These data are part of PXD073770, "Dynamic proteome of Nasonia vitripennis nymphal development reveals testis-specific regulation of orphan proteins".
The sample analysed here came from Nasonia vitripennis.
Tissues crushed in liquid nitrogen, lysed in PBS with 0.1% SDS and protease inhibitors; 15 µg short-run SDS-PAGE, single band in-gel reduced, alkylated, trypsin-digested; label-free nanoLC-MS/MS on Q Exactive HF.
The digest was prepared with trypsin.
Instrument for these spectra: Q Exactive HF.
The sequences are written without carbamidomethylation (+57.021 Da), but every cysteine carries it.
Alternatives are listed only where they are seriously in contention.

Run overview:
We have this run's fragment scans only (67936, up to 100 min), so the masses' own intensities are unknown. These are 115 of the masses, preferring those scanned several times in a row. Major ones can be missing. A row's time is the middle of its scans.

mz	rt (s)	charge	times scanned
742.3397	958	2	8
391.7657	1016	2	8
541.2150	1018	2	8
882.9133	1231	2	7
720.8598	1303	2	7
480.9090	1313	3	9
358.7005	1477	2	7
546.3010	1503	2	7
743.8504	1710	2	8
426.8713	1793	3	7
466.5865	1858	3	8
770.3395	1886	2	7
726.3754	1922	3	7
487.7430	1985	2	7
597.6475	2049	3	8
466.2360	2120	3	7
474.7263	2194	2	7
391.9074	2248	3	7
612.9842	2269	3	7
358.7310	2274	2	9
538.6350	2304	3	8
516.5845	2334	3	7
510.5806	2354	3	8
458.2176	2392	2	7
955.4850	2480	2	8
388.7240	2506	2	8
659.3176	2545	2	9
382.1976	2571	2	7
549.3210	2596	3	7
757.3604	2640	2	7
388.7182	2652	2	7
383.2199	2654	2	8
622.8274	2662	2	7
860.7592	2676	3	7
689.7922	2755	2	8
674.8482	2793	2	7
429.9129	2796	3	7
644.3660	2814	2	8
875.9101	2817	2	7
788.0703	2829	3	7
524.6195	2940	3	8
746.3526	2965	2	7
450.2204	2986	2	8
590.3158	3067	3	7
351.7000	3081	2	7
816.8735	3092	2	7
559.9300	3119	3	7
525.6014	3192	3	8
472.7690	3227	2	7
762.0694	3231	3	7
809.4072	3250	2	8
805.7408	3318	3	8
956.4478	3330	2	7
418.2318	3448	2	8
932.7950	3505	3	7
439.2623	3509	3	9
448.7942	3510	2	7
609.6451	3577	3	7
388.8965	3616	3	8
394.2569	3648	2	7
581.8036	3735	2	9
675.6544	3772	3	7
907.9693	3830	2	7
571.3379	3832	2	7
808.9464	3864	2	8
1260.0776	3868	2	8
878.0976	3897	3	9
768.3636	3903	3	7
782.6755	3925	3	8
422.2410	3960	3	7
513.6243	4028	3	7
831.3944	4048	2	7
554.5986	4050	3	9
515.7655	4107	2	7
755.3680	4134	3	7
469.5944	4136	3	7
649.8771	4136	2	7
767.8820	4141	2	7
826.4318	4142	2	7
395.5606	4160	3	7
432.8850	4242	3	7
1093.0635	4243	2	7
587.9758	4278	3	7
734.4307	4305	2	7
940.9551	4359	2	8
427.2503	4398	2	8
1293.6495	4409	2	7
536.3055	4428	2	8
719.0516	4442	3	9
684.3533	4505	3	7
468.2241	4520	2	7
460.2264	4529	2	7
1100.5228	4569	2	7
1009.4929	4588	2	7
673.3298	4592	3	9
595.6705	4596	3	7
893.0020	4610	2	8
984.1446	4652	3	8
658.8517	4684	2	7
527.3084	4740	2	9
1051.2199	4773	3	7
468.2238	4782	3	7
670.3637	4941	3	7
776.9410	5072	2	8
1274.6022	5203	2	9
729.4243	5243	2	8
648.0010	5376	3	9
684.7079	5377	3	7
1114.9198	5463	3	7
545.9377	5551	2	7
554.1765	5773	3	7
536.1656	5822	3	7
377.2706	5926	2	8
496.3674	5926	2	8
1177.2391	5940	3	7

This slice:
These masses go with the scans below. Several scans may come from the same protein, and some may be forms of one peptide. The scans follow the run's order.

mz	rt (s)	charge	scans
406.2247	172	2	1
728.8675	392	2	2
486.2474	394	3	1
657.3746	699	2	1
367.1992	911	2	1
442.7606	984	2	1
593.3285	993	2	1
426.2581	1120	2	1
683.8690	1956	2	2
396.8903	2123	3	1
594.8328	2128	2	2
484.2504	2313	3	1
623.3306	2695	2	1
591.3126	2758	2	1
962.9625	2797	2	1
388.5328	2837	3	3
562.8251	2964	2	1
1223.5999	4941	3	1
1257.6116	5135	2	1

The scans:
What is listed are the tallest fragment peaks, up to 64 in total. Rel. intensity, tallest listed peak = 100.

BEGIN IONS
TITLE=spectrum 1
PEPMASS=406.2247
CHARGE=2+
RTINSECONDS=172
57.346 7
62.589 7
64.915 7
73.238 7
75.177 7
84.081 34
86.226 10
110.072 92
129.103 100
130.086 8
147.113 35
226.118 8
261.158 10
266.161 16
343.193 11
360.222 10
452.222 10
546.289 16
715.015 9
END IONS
Proposed peptide: HKADVNK
Confidence: 80%
Assignments: y1-18 (129.103); imm(H) (110.072); y1 (147.113); imm(K-17) (84.081); y5 (546.289); b2 (266.161); y3-17 (343.193); y3 (360.222); b4 (452.222); y2 (261.158); y1-17 (130.086)

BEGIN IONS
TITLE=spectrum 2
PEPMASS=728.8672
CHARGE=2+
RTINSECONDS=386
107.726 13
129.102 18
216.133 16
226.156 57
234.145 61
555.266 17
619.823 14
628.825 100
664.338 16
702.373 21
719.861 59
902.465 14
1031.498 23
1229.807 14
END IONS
Proposed peptide: EAPKEAEGPAKDSK
Confidence: 90%
Assignments: y12^2 (628.825); y2 (234.145); precursor-18^2 (719.861); int. PK (226.156); y10 (1031.498); y7 (702.373); y1-18 (129.102); b5 (555.266); y2-18 (216.133); y13^2 (664.338); y9 (902.465); y12-18^2 (619.823)

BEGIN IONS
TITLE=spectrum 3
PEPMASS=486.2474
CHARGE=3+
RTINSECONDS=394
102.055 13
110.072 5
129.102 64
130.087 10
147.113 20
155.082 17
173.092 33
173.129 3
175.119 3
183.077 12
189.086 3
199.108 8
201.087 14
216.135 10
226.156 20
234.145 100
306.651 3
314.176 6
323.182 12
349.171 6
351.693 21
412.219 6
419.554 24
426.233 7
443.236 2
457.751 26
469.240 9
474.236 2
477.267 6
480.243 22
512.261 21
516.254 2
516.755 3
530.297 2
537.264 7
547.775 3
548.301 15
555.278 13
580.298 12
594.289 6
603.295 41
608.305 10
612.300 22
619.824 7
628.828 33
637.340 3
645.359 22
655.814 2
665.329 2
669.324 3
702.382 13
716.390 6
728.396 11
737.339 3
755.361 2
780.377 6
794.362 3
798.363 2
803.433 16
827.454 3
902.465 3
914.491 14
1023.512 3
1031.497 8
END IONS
The same neutral mass as scan 2, at another charge and at about the same time. The peaks in common include that scan's b5, y2, y7, y9, y10 and y12^2.
Proposed peptide: EAPKEAEGPAKDSK
Confidence: 99%
Assignments: y2 (234.145); y1-18 (129.102); b12-18^2 (603.295); y12^2 (628.828); a2 (173.092); y12^3 (419.554); y6 (645.359); b12^2 (612.300); precursor-18^3 (480.243); y7^2 (351.693); y1 (147.113); int. PK (226.156); int. GP (155.082); y5 (548.301); b2 (201.087); a1 (102.055); y7 (702.382); b5 (555.278); b2-18 (183.077); y6^2 (323.182); y11^2 (580.298); y1-17 (130.087); y2-18 (216.135); b6-18 (608.305); y10 (1031.497); b4 (426.233); y12-18^2 (619.824); b5-18 (537.264); y4 (477.267); int. PAKD (412.219); y6-18^2 (314.176); y3 (349.171); b7-18 (737.339); y9 (902.465); b8-18 (794.362); y13^3 (443.236); y10^2 (516.254); b13^2 (655.814); y5-18 (530.297); b7 (755.361)

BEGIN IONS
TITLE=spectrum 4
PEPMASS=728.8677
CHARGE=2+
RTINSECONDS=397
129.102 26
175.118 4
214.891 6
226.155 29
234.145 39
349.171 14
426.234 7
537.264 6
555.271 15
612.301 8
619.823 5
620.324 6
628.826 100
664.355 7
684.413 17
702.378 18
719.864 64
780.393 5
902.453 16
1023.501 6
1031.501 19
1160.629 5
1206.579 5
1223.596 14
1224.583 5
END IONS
Same neutral mass as scan 3, at another charge and at about the same time. Shared peaks include scan 3's b5, b12^2, y2, y3, y7, y9, y10 and y12^2.
Proposed peptide: EAPKEAEGPAKDSK
Confidence: 99%
Assignments: y12^2 (628.826); precursor-18^2 (719.864); y2 (234.145); int. PK (226.155); y1-18 (129.102); y10 (1031.501); y7 (702.378); y9 (902.453); b5 (555.271); y3 (349.171); b12 (1223.596); b12^2 (612.301); b4 (426.234); y13^2 (664.355); b5-18 (537.264); y12-17^2 (620.324); y12-18^2 (619.823); b12-17 (1206.579)

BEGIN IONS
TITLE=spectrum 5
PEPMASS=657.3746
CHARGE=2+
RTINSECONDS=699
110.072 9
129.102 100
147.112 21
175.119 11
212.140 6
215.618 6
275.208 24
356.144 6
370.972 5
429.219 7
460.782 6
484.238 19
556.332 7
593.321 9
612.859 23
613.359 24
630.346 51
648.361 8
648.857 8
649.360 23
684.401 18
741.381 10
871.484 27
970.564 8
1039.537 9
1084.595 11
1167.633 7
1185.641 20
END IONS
Proposed peptide: KTNVLQPEEKK
Confidence: 99%
Assignments: y1-18 (129.102); y5 (630.346); y7 (871.484); y2 (275.208); y1 (147.112); y10 (1185.641); int. PEEK (484.238); b6 (684.401); y9 (1084.595); y6-17 (741.381); y10^2 (593.321); b9 (1039.537); precursor-17^2 (648.857); precursor-18^2 (648.361); b10 (1167.633); b2-18 (212.140); int. PEE (356.144)

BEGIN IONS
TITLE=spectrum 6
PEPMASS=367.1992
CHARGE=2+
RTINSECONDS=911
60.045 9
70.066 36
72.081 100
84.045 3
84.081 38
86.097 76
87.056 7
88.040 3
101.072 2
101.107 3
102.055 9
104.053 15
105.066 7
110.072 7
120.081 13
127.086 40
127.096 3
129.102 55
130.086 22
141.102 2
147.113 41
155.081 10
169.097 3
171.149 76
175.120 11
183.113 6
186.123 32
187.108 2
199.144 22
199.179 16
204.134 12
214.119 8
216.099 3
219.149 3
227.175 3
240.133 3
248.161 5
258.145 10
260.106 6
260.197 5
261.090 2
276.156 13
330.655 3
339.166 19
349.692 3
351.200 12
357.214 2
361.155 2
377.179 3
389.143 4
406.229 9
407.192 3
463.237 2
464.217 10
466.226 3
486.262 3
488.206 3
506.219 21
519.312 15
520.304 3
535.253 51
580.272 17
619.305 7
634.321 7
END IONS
Proposed peptide: VVAGMEK
Confidence: 99%
Assignments: imm(V) (72.081); a2 (171.149); y1-18 (129.102); y5 (535.253); y1 (147.113); imm(K-17) (84.081); b2 (199.144); y1-17 (130.086); imm(M) (104.053); y2 (276.156); y2-18 (258.145); y4 (464.217); imm(E) (102.055); y6 (634.321); int. AGM (260.106); imm(E-18) (84.045); imm(K) (101.107); y3 (407.192)

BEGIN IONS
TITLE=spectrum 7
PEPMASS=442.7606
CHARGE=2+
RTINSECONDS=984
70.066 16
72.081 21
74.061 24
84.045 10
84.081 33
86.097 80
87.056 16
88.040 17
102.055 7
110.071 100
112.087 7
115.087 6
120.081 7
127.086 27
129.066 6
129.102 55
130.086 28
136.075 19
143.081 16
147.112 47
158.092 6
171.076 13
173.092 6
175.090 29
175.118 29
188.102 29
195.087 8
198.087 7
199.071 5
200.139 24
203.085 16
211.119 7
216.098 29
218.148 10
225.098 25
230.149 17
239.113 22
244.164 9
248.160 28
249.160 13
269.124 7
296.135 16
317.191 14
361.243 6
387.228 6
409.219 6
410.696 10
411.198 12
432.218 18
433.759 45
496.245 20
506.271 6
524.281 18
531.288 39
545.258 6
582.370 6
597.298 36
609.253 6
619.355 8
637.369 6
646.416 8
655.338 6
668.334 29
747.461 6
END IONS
Proposed peptide: HTTALLTK
Confidence: 90%
Assignments: imm(H) (110.071); imm(L/I) (86.097); y1-18 (129.102); y1 (147.112); precursor-18^2 (433.759); imm(K-17) (84.081); y1-17 (130.086); y2 (248.160); imm(T) (74.061); b2 (239.113); b5 (524.281); y2-18 (230.149); b4 (411.198); y6 (646.416); b6-18 (619.355); a2 (211.119); b5-18 (506.271); y3 (361.243); b6 (637.369); y7 (747.461)

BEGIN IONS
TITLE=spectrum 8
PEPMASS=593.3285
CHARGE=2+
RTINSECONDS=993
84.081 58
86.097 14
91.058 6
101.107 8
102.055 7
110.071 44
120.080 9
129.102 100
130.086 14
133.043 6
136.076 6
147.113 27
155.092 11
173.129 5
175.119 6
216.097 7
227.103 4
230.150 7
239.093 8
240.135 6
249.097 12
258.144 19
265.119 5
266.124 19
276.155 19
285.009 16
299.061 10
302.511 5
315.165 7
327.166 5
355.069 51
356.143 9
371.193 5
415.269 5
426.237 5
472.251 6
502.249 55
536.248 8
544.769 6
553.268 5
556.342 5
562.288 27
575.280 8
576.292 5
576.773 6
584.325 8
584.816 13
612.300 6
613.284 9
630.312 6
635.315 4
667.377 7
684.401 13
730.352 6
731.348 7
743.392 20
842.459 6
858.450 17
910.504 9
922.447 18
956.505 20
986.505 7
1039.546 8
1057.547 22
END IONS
Relative to scan 5, the neutral mass is about 128.09 Da lighter. Shared peaks include scan 5's b6, b9 and y1. Moved by the same mass: that scan's y5 to 502.249 (y4 here), y7 to 743.392 (y6 here), y9 to 956.505 (y8 here), y10 to 1057.547 (y9 here).
Proposed peptide: KTNVLQPEEK
Confidence: 99%
Assignments: y1-18 (129.102); imm(K-17) (84.081); y4 (502.249); y1 (147.113); y9 (1057.547); y8 (956.505); y6 (743.392); y2-18 (258.144); y2 (276.155); imm(L/I) (86.097); y1-17 (130.086); precursor-17^2 (584.816); b6 (684.401); y5-17 (613.284); b8 (910.504); int. PEE (356.143); precursor-18^2 (584.325); a1 (101.107); b9 (1039.546); int. TNV (315.165); b2 (230.150); b6-17 (667.377); imm(E) (102.055); y5 (630.312); y7 (842.459); y5-18 (612.300); b4-17 (426.237); b3-17 (327.166); b5 (556.342)

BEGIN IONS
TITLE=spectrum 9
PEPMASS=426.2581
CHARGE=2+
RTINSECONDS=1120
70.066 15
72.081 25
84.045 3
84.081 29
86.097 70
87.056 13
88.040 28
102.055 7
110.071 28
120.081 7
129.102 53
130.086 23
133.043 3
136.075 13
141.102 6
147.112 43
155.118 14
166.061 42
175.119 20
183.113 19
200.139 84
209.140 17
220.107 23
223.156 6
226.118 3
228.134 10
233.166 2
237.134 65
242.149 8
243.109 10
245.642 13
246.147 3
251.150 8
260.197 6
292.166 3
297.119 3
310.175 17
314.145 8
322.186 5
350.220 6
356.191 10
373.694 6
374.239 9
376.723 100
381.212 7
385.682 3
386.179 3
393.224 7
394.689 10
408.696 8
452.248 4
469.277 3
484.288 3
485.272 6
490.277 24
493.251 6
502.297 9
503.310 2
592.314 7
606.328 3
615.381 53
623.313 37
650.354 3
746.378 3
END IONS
Proposed peptide: VHLQNLK
Confidence: 99%
Assignments: y6^2 (376.723); int. NL-28 (200.139); imm(L/I) (86.097); b2 (237.134); y1-18 (129.102); y5 (615.381); y1 (147.112); imm(K-17) (84.081); imm(H) (110.071); imm(V) (72.081); y1-17 (130.086); a2 (209.140); imm(N) (87.056); int. LQN (356.191); int. QN (243.109); int. NL (228.134); y3 (374.239); y4 (502.297); int. LQ (242.149); int. HL (251.150); b5 (592.314); y4-17 (485.272); y2 (260.197); int. HLQN (493.251); int. HL-28 (223.156); b3 (350.220); y4-18 (484.288); int. LQNL (469.277); imm(Q-17) (84.045)

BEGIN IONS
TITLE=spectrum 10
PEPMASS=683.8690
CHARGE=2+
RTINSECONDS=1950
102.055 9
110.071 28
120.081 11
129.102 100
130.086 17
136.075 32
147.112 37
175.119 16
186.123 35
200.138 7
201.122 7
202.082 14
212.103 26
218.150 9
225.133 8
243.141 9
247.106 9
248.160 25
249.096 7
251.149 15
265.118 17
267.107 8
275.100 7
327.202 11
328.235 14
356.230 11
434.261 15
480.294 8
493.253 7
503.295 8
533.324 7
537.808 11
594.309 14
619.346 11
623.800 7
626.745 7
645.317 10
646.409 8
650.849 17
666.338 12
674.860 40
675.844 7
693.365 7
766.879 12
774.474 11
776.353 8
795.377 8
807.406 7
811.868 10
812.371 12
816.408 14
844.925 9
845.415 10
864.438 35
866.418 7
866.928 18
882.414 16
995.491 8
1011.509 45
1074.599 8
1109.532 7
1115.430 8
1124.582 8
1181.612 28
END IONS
Proposed peptide: GKGLFGNVTSSTAK
Confidence: 99%
Assignments: y1-18 (129.102); y10 (1011.509); precursor-18^2 (674.860); y1 (147.112); y9 (864.438); b2 (186.123); y12 (1181.612); y1-17 (130.086); y6 (594.309); a4 (328.235); imm(F) (120.081); b4 (356.230); y2 (218.150); b3 (243.141); b5 (503.295); y11 (1124.582); b3-18 (225.133); y8 (807.406); y7 (693.365); y2-17 (201.122); y2-18 (200.138); y5 (493.253)

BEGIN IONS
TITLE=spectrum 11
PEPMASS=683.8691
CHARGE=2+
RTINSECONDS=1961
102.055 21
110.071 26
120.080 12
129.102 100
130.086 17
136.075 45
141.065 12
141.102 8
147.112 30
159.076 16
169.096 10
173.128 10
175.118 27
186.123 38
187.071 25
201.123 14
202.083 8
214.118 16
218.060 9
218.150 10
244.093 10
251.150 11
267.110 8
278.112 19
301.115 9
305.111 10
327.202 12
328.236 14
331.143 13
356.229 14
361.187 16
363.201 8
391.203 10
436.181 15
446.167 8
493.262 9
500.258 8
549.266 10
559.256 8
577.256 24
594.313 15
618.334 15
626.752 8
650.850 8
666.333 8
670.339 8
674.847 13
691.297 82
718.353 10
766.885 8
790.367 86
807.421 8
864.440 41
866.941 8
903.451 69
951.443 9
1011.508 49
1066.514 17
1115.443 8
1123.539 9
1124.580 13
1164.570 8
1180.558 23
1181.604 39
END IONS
The same precursor as scan 10 and at about the same time. Recurring here: that scan's y2, y5, y6, y8, y9, y10, y11 and y12.
Proposed peptide: GKGLFGNVTSSTAK
Confidence: 99%
Assignments: y1-18 (129.102); y10 (1011.508); y9 (864.440); y12 (1181.604); b2 (186.123); y1 (147.112); y1-17 (130.086); y6 (594.313); b4 (356.229); a4 (328.236); y2-17 (201.123); y11 (1124.580); imm(F) (120.080); b2-17 (169.096); y2 (218.150); y5 (493.262); y8 (807.421); y12-17 (1164.570)
Another precursor seems to contribute: GEGGYLVNSEGER (2+, m/z 683.81): y1 (175.118); b2 (187.071); b3 (244.093); b4 (301.115); b6 (577.256); y6 (691.297); b8 (790.367); y8 (903.451); y9 (1066.514); y10 (1123.539); y11 (1180.558)

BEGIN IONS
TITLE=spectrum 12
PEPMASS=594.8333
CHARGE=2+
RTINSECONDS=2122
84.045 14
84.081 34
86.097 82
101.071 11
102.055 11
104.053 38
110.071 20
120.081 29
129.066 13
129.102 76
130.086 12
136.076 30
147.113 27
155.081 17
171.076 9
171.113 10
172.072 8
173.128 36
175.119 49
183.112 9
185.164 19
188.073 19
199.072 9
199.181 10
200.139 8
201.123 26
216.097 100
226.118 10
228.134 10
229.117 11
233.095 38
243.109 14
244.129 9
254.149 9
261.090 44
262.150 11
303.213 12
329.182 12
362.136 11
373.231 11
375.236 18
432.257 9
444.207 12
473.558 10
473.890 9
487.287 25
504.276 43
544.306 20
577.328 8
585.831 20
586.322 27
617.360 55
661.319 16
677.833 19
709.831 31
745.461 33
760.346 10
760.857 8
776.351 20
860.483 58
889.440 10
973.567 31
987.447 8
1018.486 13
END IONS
Proposed peptide: TNLDKIELSR
Confidence: 99%
Assignments: b2 (216.097); imm(L/I) (86.097); y7 (860.483); y5 (617.360); y1 (175.119); y4 (504.276); int. LS-28 (173.128); imm(K-17) (84.081); y6 (745.461); y8 (973.567); precursor-17^2 (586.322); int. LS (201.123); y8^2 (487.287); y9^2 (544.306); precursor-18^2 (585.831); y3 (375.236); imm(E-18) (84.045); b4 (444.207); b3 (329.182); y2 (262.150); y6^2 (373.231); int. LD (229.117); imm(E) (102.055); int. NL (228.134); int. DK (244.129); b2-17 (199.072); int. LS-18 (183.112); int. NL-28 (200.139)

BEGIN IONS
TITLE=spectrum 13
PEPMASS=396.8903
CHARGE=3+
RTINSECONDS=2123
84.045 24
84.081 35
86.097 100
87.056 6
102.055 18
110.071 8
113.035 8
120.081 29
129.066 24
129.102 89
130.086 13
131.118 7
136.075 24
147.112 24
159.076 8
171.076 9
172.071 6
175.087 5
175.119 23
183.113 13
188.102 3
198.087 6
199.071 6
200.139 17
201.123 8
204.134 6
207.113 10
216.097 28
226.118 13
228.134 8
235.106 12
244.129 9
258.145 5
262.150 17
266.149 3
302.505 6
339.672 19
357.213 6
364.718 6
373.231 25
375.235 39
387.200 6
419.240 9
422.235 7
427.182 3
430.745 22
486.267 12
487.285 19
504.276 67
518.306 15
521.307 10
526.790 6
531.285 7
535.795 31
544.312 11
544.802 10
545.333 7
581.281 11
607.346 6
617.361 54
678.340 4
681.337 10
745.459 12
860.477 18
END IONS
Same neutral mass as scan 12, in a different charge state and at about the same time. Shared peaks include that scan's y3, y4, y5, y6, y6^2, y7, y8^2 and y9^2.
Proposed peptide: TNLDKIELSR
Confidence: 99%
Assignments: imm(L/I) (86.097); y4 (504.276); y5 (617.361); y3 (375.235); imm(K-17) (84.081); y9-17^2 (535.795); b2 (216.097); y6^2 (373.231); imm(E-18) (84.045); y1 (175.119); y7^2 (430.745); y8^2 (487.285); y7 (860.477); imm(E) (102.055); int. NL-28 (200.139); y2 (262.150); int. LS-18 (183.113); y4-18 (486.267); y6 (745.459); y9^2 (544.312); y4-17^2 (244.129); int. NL (228.134); int. LS (201.123); y7-17^2 (422.235); b2-17 (199.071); int. LDK (357.213); imm(N) (87.056); y6-17^2 (364.718); b2-18 (198.087); a2 (188.102); b4-17 (427.182)

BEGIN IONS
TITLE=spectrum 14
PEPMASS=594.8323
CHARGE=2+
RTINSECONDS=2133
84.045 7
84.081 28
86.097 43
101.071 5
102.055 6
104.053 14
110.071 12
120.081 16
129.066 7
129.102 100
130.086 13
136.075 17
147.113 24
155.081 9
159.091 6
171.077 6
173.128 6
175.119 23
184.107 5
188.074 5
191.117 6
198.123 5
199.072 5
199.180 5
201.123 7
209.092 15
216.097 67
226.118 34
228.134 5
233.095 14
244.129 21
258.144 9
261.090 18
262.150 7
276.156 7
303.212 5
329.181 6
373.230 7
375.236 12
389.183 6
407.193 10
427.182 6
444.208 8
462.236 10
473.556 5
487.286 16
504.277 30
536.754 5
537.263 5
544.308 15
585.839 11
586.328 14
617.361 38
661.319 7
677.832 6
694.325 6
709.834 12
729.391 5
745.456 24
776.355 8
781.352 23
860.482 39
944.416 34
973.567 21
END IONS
Same neutral mass as scan 13, at another charge and at about the same time. Shared peaks include that scan's y3, y4, y5, y6, y6^2, y7, y8^2 and y9^2.
Proposed peptide: TNLDKIELSR
Confidence: 99%
Assignments: b2 (216.097); imm(L/I) (86.097); y7 (860.482); y5 (617.361); y4 (504.277); imm(K-17) (84.081); y6 (745.456); y1 (175.119); y8 (973.567); y8^2 (487.286); y9^2 (544.308); y3 (375.236); b4 (444.208); y6^2 (373.230); y2 (262.150); imm(E-18) (84.045); imm(E) (102.055); b3 (329.181); b4-17 (427.182); b2-17 (199.072)

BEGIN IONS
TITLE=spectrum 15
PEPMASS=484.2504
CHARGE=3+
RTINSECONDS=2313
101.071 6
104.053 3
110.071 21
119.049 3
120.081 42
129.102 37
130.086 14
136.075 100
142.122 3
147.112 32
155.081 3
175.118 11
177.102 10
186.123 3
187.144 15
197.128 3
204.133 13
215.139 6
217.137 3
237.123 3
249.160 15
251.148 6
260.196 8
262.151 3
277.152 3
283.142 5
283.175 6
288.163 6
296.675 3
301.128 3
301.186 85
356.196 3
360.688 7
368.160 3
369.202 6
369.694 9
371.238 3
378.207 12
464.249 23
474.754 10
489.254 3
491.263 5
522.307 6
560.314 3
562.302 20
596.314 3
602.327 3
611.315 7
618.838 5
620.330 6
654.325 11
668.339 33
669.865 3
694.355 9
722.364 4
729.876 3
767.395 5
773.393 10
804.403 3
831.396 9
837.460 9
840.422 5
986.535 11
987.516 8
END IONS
Proposed peptide: KKDFTYGFYPGK
Confidence: 99%
Assignments: imm(Y) (136.075); y3 (301.186); imm(F) (120.081); b2^2 (129.102); y6 (668.339); y1 (147.112); y4 (464.249); y1-17 (130.086); y2 (204.133); y7 (831.396); y5 (611.315); y3-18 (283.175); b7 (840.422); y2-18 (186.123); int. YGF (368.160); b5-18 (602.327); int. PG (155.081)

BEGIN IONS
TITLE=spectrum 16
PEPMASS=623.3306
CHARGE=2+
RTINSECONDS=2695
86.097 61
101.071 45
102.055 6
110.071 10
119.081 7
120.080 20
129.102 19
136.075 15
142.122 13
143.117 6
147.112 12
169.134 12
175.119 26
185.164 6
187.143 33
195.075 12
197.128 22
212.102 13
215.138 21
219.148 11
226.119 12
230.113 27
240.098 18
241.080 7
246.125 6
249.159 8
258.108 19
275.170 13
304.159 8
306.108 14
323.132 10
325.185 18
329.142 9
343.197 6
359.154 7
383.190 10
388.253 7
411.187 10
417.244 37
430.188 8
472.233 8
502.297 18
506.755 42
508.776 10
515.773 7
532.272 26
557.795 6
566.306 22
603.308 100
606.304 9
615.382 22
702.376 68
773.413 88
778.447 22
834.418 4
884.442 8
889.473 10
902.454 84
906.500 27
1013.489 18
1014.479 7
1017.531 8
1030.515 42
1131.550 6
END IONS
Proposed peptide: NPQQYINLGAK
Confidence: 99%
Assignments: imm(L/I) (86.097); imm(Q) (101.071); y8 (906.500); y7 (778.447); y10^2 (566.306); y6 (615.382); y1-18 (129.102); y5 (502.297); imm(Y) (136.075); b2 (212.102); y3 (275.170); b2-17 (195.075); y1 (147.112); b3-17 (323.132); y8-17 (889.473); y9-17 (1017.531); y4 (388.253); y10-17^2 (557.795)
Another precursor seems to contribute: LTQEAVADLER (2+, m/z 622.83): y1 (175.119); b2 (215.138); y2 (304.159); b3 (343.197); y3 (417.244); y4 (532.272); y5 (603.308); y6 (702.376); y7 (773.413); y8 (902.454); y9 (1030.515)

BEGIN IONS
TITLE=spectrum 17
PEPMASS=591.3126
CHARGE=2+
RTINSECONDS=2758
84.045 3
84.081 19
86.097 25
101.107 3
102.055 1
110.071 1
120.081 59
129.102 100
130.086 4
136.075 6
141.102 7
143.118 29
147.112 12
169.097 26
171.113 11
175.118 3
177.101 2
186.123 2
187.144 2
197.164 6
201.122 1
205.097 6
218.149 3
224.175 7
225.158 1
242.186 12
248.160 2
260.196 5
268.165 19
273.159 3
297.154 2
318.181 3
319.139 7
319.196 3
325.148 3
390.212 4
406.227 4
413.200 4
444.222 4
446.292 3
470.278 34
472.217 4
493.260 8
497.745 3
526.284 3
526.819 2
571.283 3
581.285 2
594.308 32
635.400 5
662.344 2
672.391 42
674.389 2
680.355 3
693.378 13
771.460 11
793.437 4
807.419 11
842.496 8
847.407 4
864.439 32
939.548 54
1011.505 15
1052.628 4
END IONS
Against scan 10, the neutral mass is about 185.11 Da lighter. Shared peaks include scan 10's y1, y2, y5, y6, y7, y8, y9 and y10. Shifted by that mass: scan 10's b4 to 171.113 (b2 here), b5 to 318.181 (b3 here).
Proposed peptide: GLFGNVTSSTAK
Confidence: 99%
Assignments: y1-18 (129.102); imm(F) (120.081); y9 (864.439); y6 (594.308); a2 (143.118); imm(L/I) (86.097); imm(K-17) (84.081); y10 (1011.505); y7 (693.378); y1 (147.112); b2 (171.113); y8 (807.419); y5 (493.260); int. FGN (319.139); b5-17 (472.217); y9-17 (847.407); y1-17 (130.086); y4 (406.227); imm(K) (101.107); b6-17 (571.283); b3 (318.181); y10-17^2 (497.745); y3 (319.196); y2 (218.149); y2-17 (201.122)
Another precursor seems to contribute: KLPAVPESVLK (2+, m/z 590.87): b2 (242.186); y2 (260.196); y6 (672.391); y7 (771.460); y8 (842.496); y9 (939.548); y10 (1052.628)

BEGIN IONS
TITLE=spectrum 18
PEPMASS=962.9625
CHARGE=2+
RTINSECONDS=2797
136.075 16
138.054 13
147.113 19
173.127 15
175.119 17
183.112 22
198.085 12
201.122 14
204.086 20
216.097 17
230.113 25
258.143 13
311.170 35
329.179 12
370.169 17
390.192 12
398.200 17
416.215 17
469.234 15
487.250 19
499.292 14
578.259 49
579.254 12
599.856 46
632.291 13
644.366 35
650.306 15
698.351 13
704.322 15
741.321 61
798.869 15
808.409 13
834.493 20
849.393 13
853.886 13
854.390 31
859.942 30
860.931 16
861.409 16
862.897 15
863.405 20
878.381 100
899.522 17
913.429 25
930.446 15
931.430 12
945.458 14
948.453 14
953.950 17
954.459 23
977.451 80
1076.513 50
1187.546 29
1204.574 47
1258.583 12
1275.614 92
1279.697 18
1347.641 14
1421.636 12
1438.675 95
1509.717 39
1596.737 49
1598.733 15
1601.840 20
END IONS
Proposed peptide: VTQSAYAQVVHYGMNEK
Confidence: 99%
Assignments: y7 (878.381); y12 (1438.675); y11 (1275.614); y8 (977.451); y6 (741.321); y9 (1076.513); y14 (1596.737); y5 (578.259); y10 (1204.574); y13 (1509.717); b3-18 (311.170); y15-17^2 (854.390); y10-17 (1187.546); y16^2 (913.429); int. TQ (230.113); precursor-17^2 (954.459); b2-18 (183.112); y15^2+i (863.405); b5 (487.250); y1 (147.113); int. QS (216.097); precursor-18^2 (953.950); b4-18 (398.200); b4 (416.215); imm(Y) (136.075); b7-17 (704.322); a2 (173.127); y14^2 (798.869); y15^2 (862.897); b5-18 (469.234); b6 (650.306); b2 (201.122); y15-18^2 (853.886); y2-18 (258.143); b3 (329.179); int. QS-18 (198.085); y3 (390.192); y11-17 (1258.583); y12-17 (1421.636)

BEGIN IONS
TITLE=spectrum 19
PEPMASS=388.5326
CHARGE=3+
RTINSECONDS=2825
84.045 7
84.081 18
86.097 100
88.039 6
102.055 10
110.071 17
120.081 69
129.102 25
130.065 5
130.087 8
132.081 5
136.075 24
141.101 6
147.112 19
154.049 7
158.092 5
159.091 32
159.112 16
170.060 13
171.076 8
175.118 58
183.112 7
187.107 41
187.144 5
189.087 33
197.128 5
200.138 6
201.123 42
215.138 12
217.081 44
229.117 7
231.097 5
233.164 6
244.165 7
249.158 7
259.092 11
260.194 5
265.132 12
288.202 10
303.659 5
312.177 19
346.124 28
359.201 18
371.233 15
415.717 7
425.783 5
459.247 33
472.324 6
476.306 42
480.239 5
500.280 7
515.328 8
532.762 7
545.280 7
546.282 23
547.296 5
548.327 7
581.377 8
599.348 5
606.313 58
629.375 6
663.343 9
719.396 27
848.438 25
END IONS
Proposed peptide: VSEEIFFHR
Confidence: 99%
Assignments: imm(L/I) (86.097); imm(F) (120.081); y1 (175.118); y4 (606.313); int. SE (217.081); b2 (187.107); int. SE-28 (189.087); y3 (459.247); int. SEE (346.124); y5 (719.396); y6 (848.438); y2 (312.177); imm(H) (110.071); a2 (159.112); int. EE (259.092); imm(E) (102.055); y8^2 (532.762); y6-18^2 (415.717); imm(E-18) (84.045); y1-17 (158.092); y4^2 (303.659); y7-18^2 (480.239); int. EE-28 (231.097)

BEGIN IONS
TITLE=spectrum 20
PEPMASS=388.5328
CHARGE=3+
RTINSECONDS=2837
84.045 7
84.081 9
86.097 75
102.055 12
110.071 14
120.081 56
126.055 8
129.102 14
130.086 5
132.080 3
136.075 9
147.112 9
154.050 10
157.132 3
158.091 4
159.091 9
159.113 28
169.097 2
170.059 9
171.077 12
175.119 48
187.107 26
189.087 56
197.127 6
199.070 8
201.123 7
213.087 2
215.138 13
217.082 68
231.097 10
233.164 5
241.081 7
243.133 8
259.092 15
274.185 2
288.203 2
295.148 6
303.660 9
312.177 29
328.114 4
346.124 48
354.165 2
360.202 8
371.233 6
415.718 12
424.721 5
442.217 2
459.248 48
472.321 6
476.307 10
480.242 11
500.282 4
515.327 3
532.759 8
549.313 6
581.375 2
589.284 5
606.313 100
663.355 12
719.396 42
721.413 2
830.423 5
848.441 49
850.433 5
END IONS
The same precursor as scan 19 and at about the same time. Shared peaks include that scan's y1, y2, y3, y4, y4^2, y5, y6 and y8^2.
Proposed peptide: VSEEIFFHR
Confidence: 99%
Assignments: y4 (606.313); imm(L/I) (86.097); int. SE (217.082); imm(F) (120.081); int. SE-28 (189.087); y6 (848.441); y1 (175.119); int. SEE (346.124); y3 (459.248); y5 (719.396); y2 (312.177); a2 (159.113); b2 (187.107); int. EE (259.092); imm(H) (110.071); int. EI-28 (215.138); y6-18^2 (415.718); imm(E) (102.055); y7-18^2 (480.242); int. EE-28 (231.097); y4^2 (303.660); y8^2 (532.759); int. SE-18 (199.070); y5^2 (360.202); int. EI (243.133); imm(E-18) (84.045); int. EE-18 (241.081); y2-17 (295.148); y6^2 (424.721); y4-17 (589.284); y6-18 (830.423); y1-17 (158.091); int. SEE-18 (328.114); y3-17 (442.217); b2-18 (169.097)

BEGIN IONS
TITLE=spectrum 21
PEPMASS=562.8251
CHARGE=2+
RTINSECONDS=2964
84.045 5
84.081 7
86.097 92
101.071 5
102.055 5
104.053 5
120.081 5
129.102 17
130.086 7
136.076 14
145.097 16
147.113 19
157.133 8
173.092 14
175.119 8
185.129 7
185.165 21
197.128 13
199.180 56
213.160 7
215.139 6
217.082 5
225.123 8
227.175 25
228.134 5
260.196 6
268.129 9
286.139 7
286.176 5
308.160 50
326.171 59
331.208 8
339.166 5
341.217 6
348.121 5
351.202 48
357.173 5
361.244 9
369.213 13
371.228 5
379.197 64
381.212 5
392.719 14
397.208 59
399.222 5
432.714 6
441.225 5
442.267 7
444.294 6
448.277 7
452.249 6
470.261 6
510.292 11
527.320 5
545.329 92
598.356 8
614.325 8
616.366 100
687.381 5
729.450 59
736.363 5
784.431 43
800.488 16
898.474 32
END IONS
Proposed peptide: LINPNEIGVR
Confidence: 99%
Assignments: imm(L/I) (86.097); a2 (199.180); y7 (784.431); y8 (898.474); b2 (227.175); y7^2 (392.719); y1 (175.119); y3 (331.208); b3 (341.217); y4 (444.294); int. EIGV (399.222); y6 (687.381); imm(E) (102.055); y8-17^2 (441.225); imm(E-18) (84.045)

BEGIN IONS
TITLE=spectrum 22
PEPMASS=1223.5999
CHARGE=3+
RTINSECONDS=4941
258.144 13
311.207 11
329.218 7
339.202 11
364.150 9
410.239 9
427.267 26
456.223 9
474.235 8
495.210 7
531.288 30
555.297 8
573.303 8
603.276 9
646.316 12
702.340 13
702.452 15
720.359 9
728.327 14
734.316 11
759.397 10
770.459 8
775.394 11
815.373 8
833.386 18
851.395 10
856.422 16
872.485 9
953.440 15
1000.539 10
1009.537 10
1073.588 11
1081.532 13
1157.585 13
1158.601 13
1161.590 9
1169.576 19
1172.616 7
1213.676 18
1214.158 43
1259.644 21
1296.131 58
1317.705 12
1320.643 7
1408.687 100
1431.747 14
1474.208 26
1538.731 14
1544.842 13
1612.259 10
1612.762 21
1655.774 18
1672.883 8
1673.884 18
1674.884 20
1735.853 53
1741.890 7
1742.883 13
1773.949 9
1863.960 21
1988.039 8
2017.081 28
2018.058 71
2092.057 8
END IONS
Proposed peptide: VGTVSFEMPQPGDMVLDKPYSESTAQLIDQEVR isolated at M+2
Confidence: 99%
Assignments: y25^2 (1408.687); y23^2 (1296.131); y15 (1735.853); y4 (531.288); y26^2 (1474.208); y16 (1863.960); y11 (1259.644); y28^2+i (1612.762); b8-18 (833.386); y29^2 (1655.774); y27^2 (1538.731); b3 (258.144); b7-18 (702.340); y5 (646.316); b4-18 (339.202); b8 (851.395); y6 (759.397); y8 (1000.539); y28^2 (1612.259); y7 (872.485); int. SFE (364.150); b7 (720.359); y20^2 (1161.590); b6-18 (573.303); y18 (2092.057); y10 (1172.616)

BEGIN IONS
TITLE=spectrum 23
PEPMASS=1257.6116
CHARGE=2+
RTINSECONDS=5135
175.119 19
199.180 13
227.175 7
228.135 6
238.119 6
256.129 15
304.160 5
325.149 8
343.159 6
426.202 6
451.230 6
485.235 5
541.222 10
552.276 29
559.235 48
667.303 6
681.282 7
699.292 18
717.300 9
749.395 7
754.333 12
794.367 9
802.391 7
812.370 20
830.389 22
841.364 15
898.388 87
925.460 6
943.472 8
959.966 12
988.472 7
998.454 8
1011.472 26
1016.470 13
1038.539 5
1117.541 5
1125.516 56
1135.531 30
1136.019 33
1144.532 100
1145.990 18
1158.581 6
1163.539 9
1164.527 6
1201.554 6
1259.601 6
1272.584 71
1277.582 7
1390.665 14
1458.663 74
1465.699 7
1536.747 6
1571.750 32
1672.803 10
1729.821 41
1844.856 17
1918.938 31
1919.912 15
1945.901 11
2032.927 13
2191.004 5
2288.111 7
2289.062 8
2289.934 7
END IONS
Proposed peptide: LLPGTSTDGTLWFNIGSSDTFER
Confidence: 99%
Assignments: y21^2 (1144.532); y8 (898.388); y12 (1458.663); y11 (1272.584); y10 (1125.516); int. PGTSTD (559.235); y15 (1729.821); y21-17^2 (1136.019); y13 (1571.750); y21-18^2 (1135.531); y4 (552.276); y9 (1011.472); y1 (175.119); y16 (1844.856); int. PGT (256.129); y7 (841.364); y18 (2032.927); a2 (199.180); y6 (754.333); y17 (1945.901); y14 (1672.803); b10 (943.472); b2 (227.175); int. PGTS (343.159); b10-18 (925.460); int. PGT-18 (238.119); y5 (667.303); int. NI (228.135); y3 (451.230); b11-18 (1038.539); y20 (2191.004); y2 (304.160)

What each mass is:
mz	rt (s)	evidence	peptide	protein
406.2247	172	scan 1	HKADVNK (uncertain)	AAA+ ATPase domain-containing protein (A0A7M7G7F1), if the peptide is right
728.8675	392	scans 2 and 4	EAPKEAEGPAKDSK	AAA+ ATPase domain-containing protein (A0A7M7G7F1)
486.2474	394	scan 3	EAPKEAEGPAKDSK	AAA+ ATPase domain-containing protein (A0A7M7G7F1)
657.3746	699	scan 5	KTNVLQPEEKK	AAA+ ATPase domain-containing protein (A0A7M7G7F1)
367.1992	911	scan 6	VVAGMEK	AAA+ ATPase domain-containing protein (A0A7M7G7F1)
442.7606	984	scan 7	HTTALLTK	AAA+ ATPase domain-containing protein (A0A7M7G7F1)
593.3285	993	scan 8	KTNVLQPEEK	AAA+ ATPase domain-containing protein (A0A7M7G7F1)
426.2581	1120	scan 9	VHLQNLK	AAA+ ATPase domain-containing protein (A0A7M7G7F1)
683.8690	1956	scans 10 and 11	GKGLFGNVTSSTAK	AAA+ ATPase domain-containing protein (A0A7M7G7F1)
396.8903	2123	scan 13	TNLDKIELSR	AAA+ ATPase domain-containing protein (A0A7M7G7F1)
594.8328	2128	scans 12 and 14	TNLDKIELSR	AAA+ ATPase domain-containing protein (A0A7M7G7F1)
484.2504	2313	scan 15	KKDFTYGFYPGK	AAA+ ATPase domain-containing protein (A0A7M7G7F1)
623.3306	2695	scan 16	NPQQYINLGAK	AAA+ ATPase domain-containing protein (A0A7M7G7F1)
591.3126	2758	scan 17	GLFGNVTSSTAK	AAA+ ATPase domain-containing protein (A0A7M7G7F1)
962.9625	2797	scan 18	VTQSAYAQVVHYGMNEK	AAA+ ATPase domain-containing protein (A0A7M7G7F1)
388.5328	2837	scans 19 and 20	VSEEIFFHR	AAA+ ATPase domain-containing protein (A0A7M7G7F1)
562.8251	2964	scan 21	LINPNEIGVR	AAA+ ATPase domain-containing protein (A0A7M7G7F1)
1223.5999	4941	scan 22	VGTVSFEMPQPGDMVLDKPYSESTAQLIDQEVR isolated at M+2	AAA+ ATPase domain-containing protein (A0A7M7G7F1)
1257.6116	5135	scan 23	LLPGTSTDGTLWFNIGSSDTFER	AAA+ ATPase domain-containing protein (A0A7M7G7F1)

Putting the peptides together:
- Scans 2, 3, 4, 5, 6, 7, 8, 9, 10, 11, 12, 13, 14, 15, 16, 17, 18, 19, 20, 21, 22 and 23: 16 peptides of AAA+ ATPase domain-containing protein (A0A7M7G7F1). These scans cover residues 71-84, 105-116, 186-208, 268-291, 314-324, 474-490, 535-552, 616-624, 636-685 and 694-701 of its 796 residues. Scan 1 may belong here too.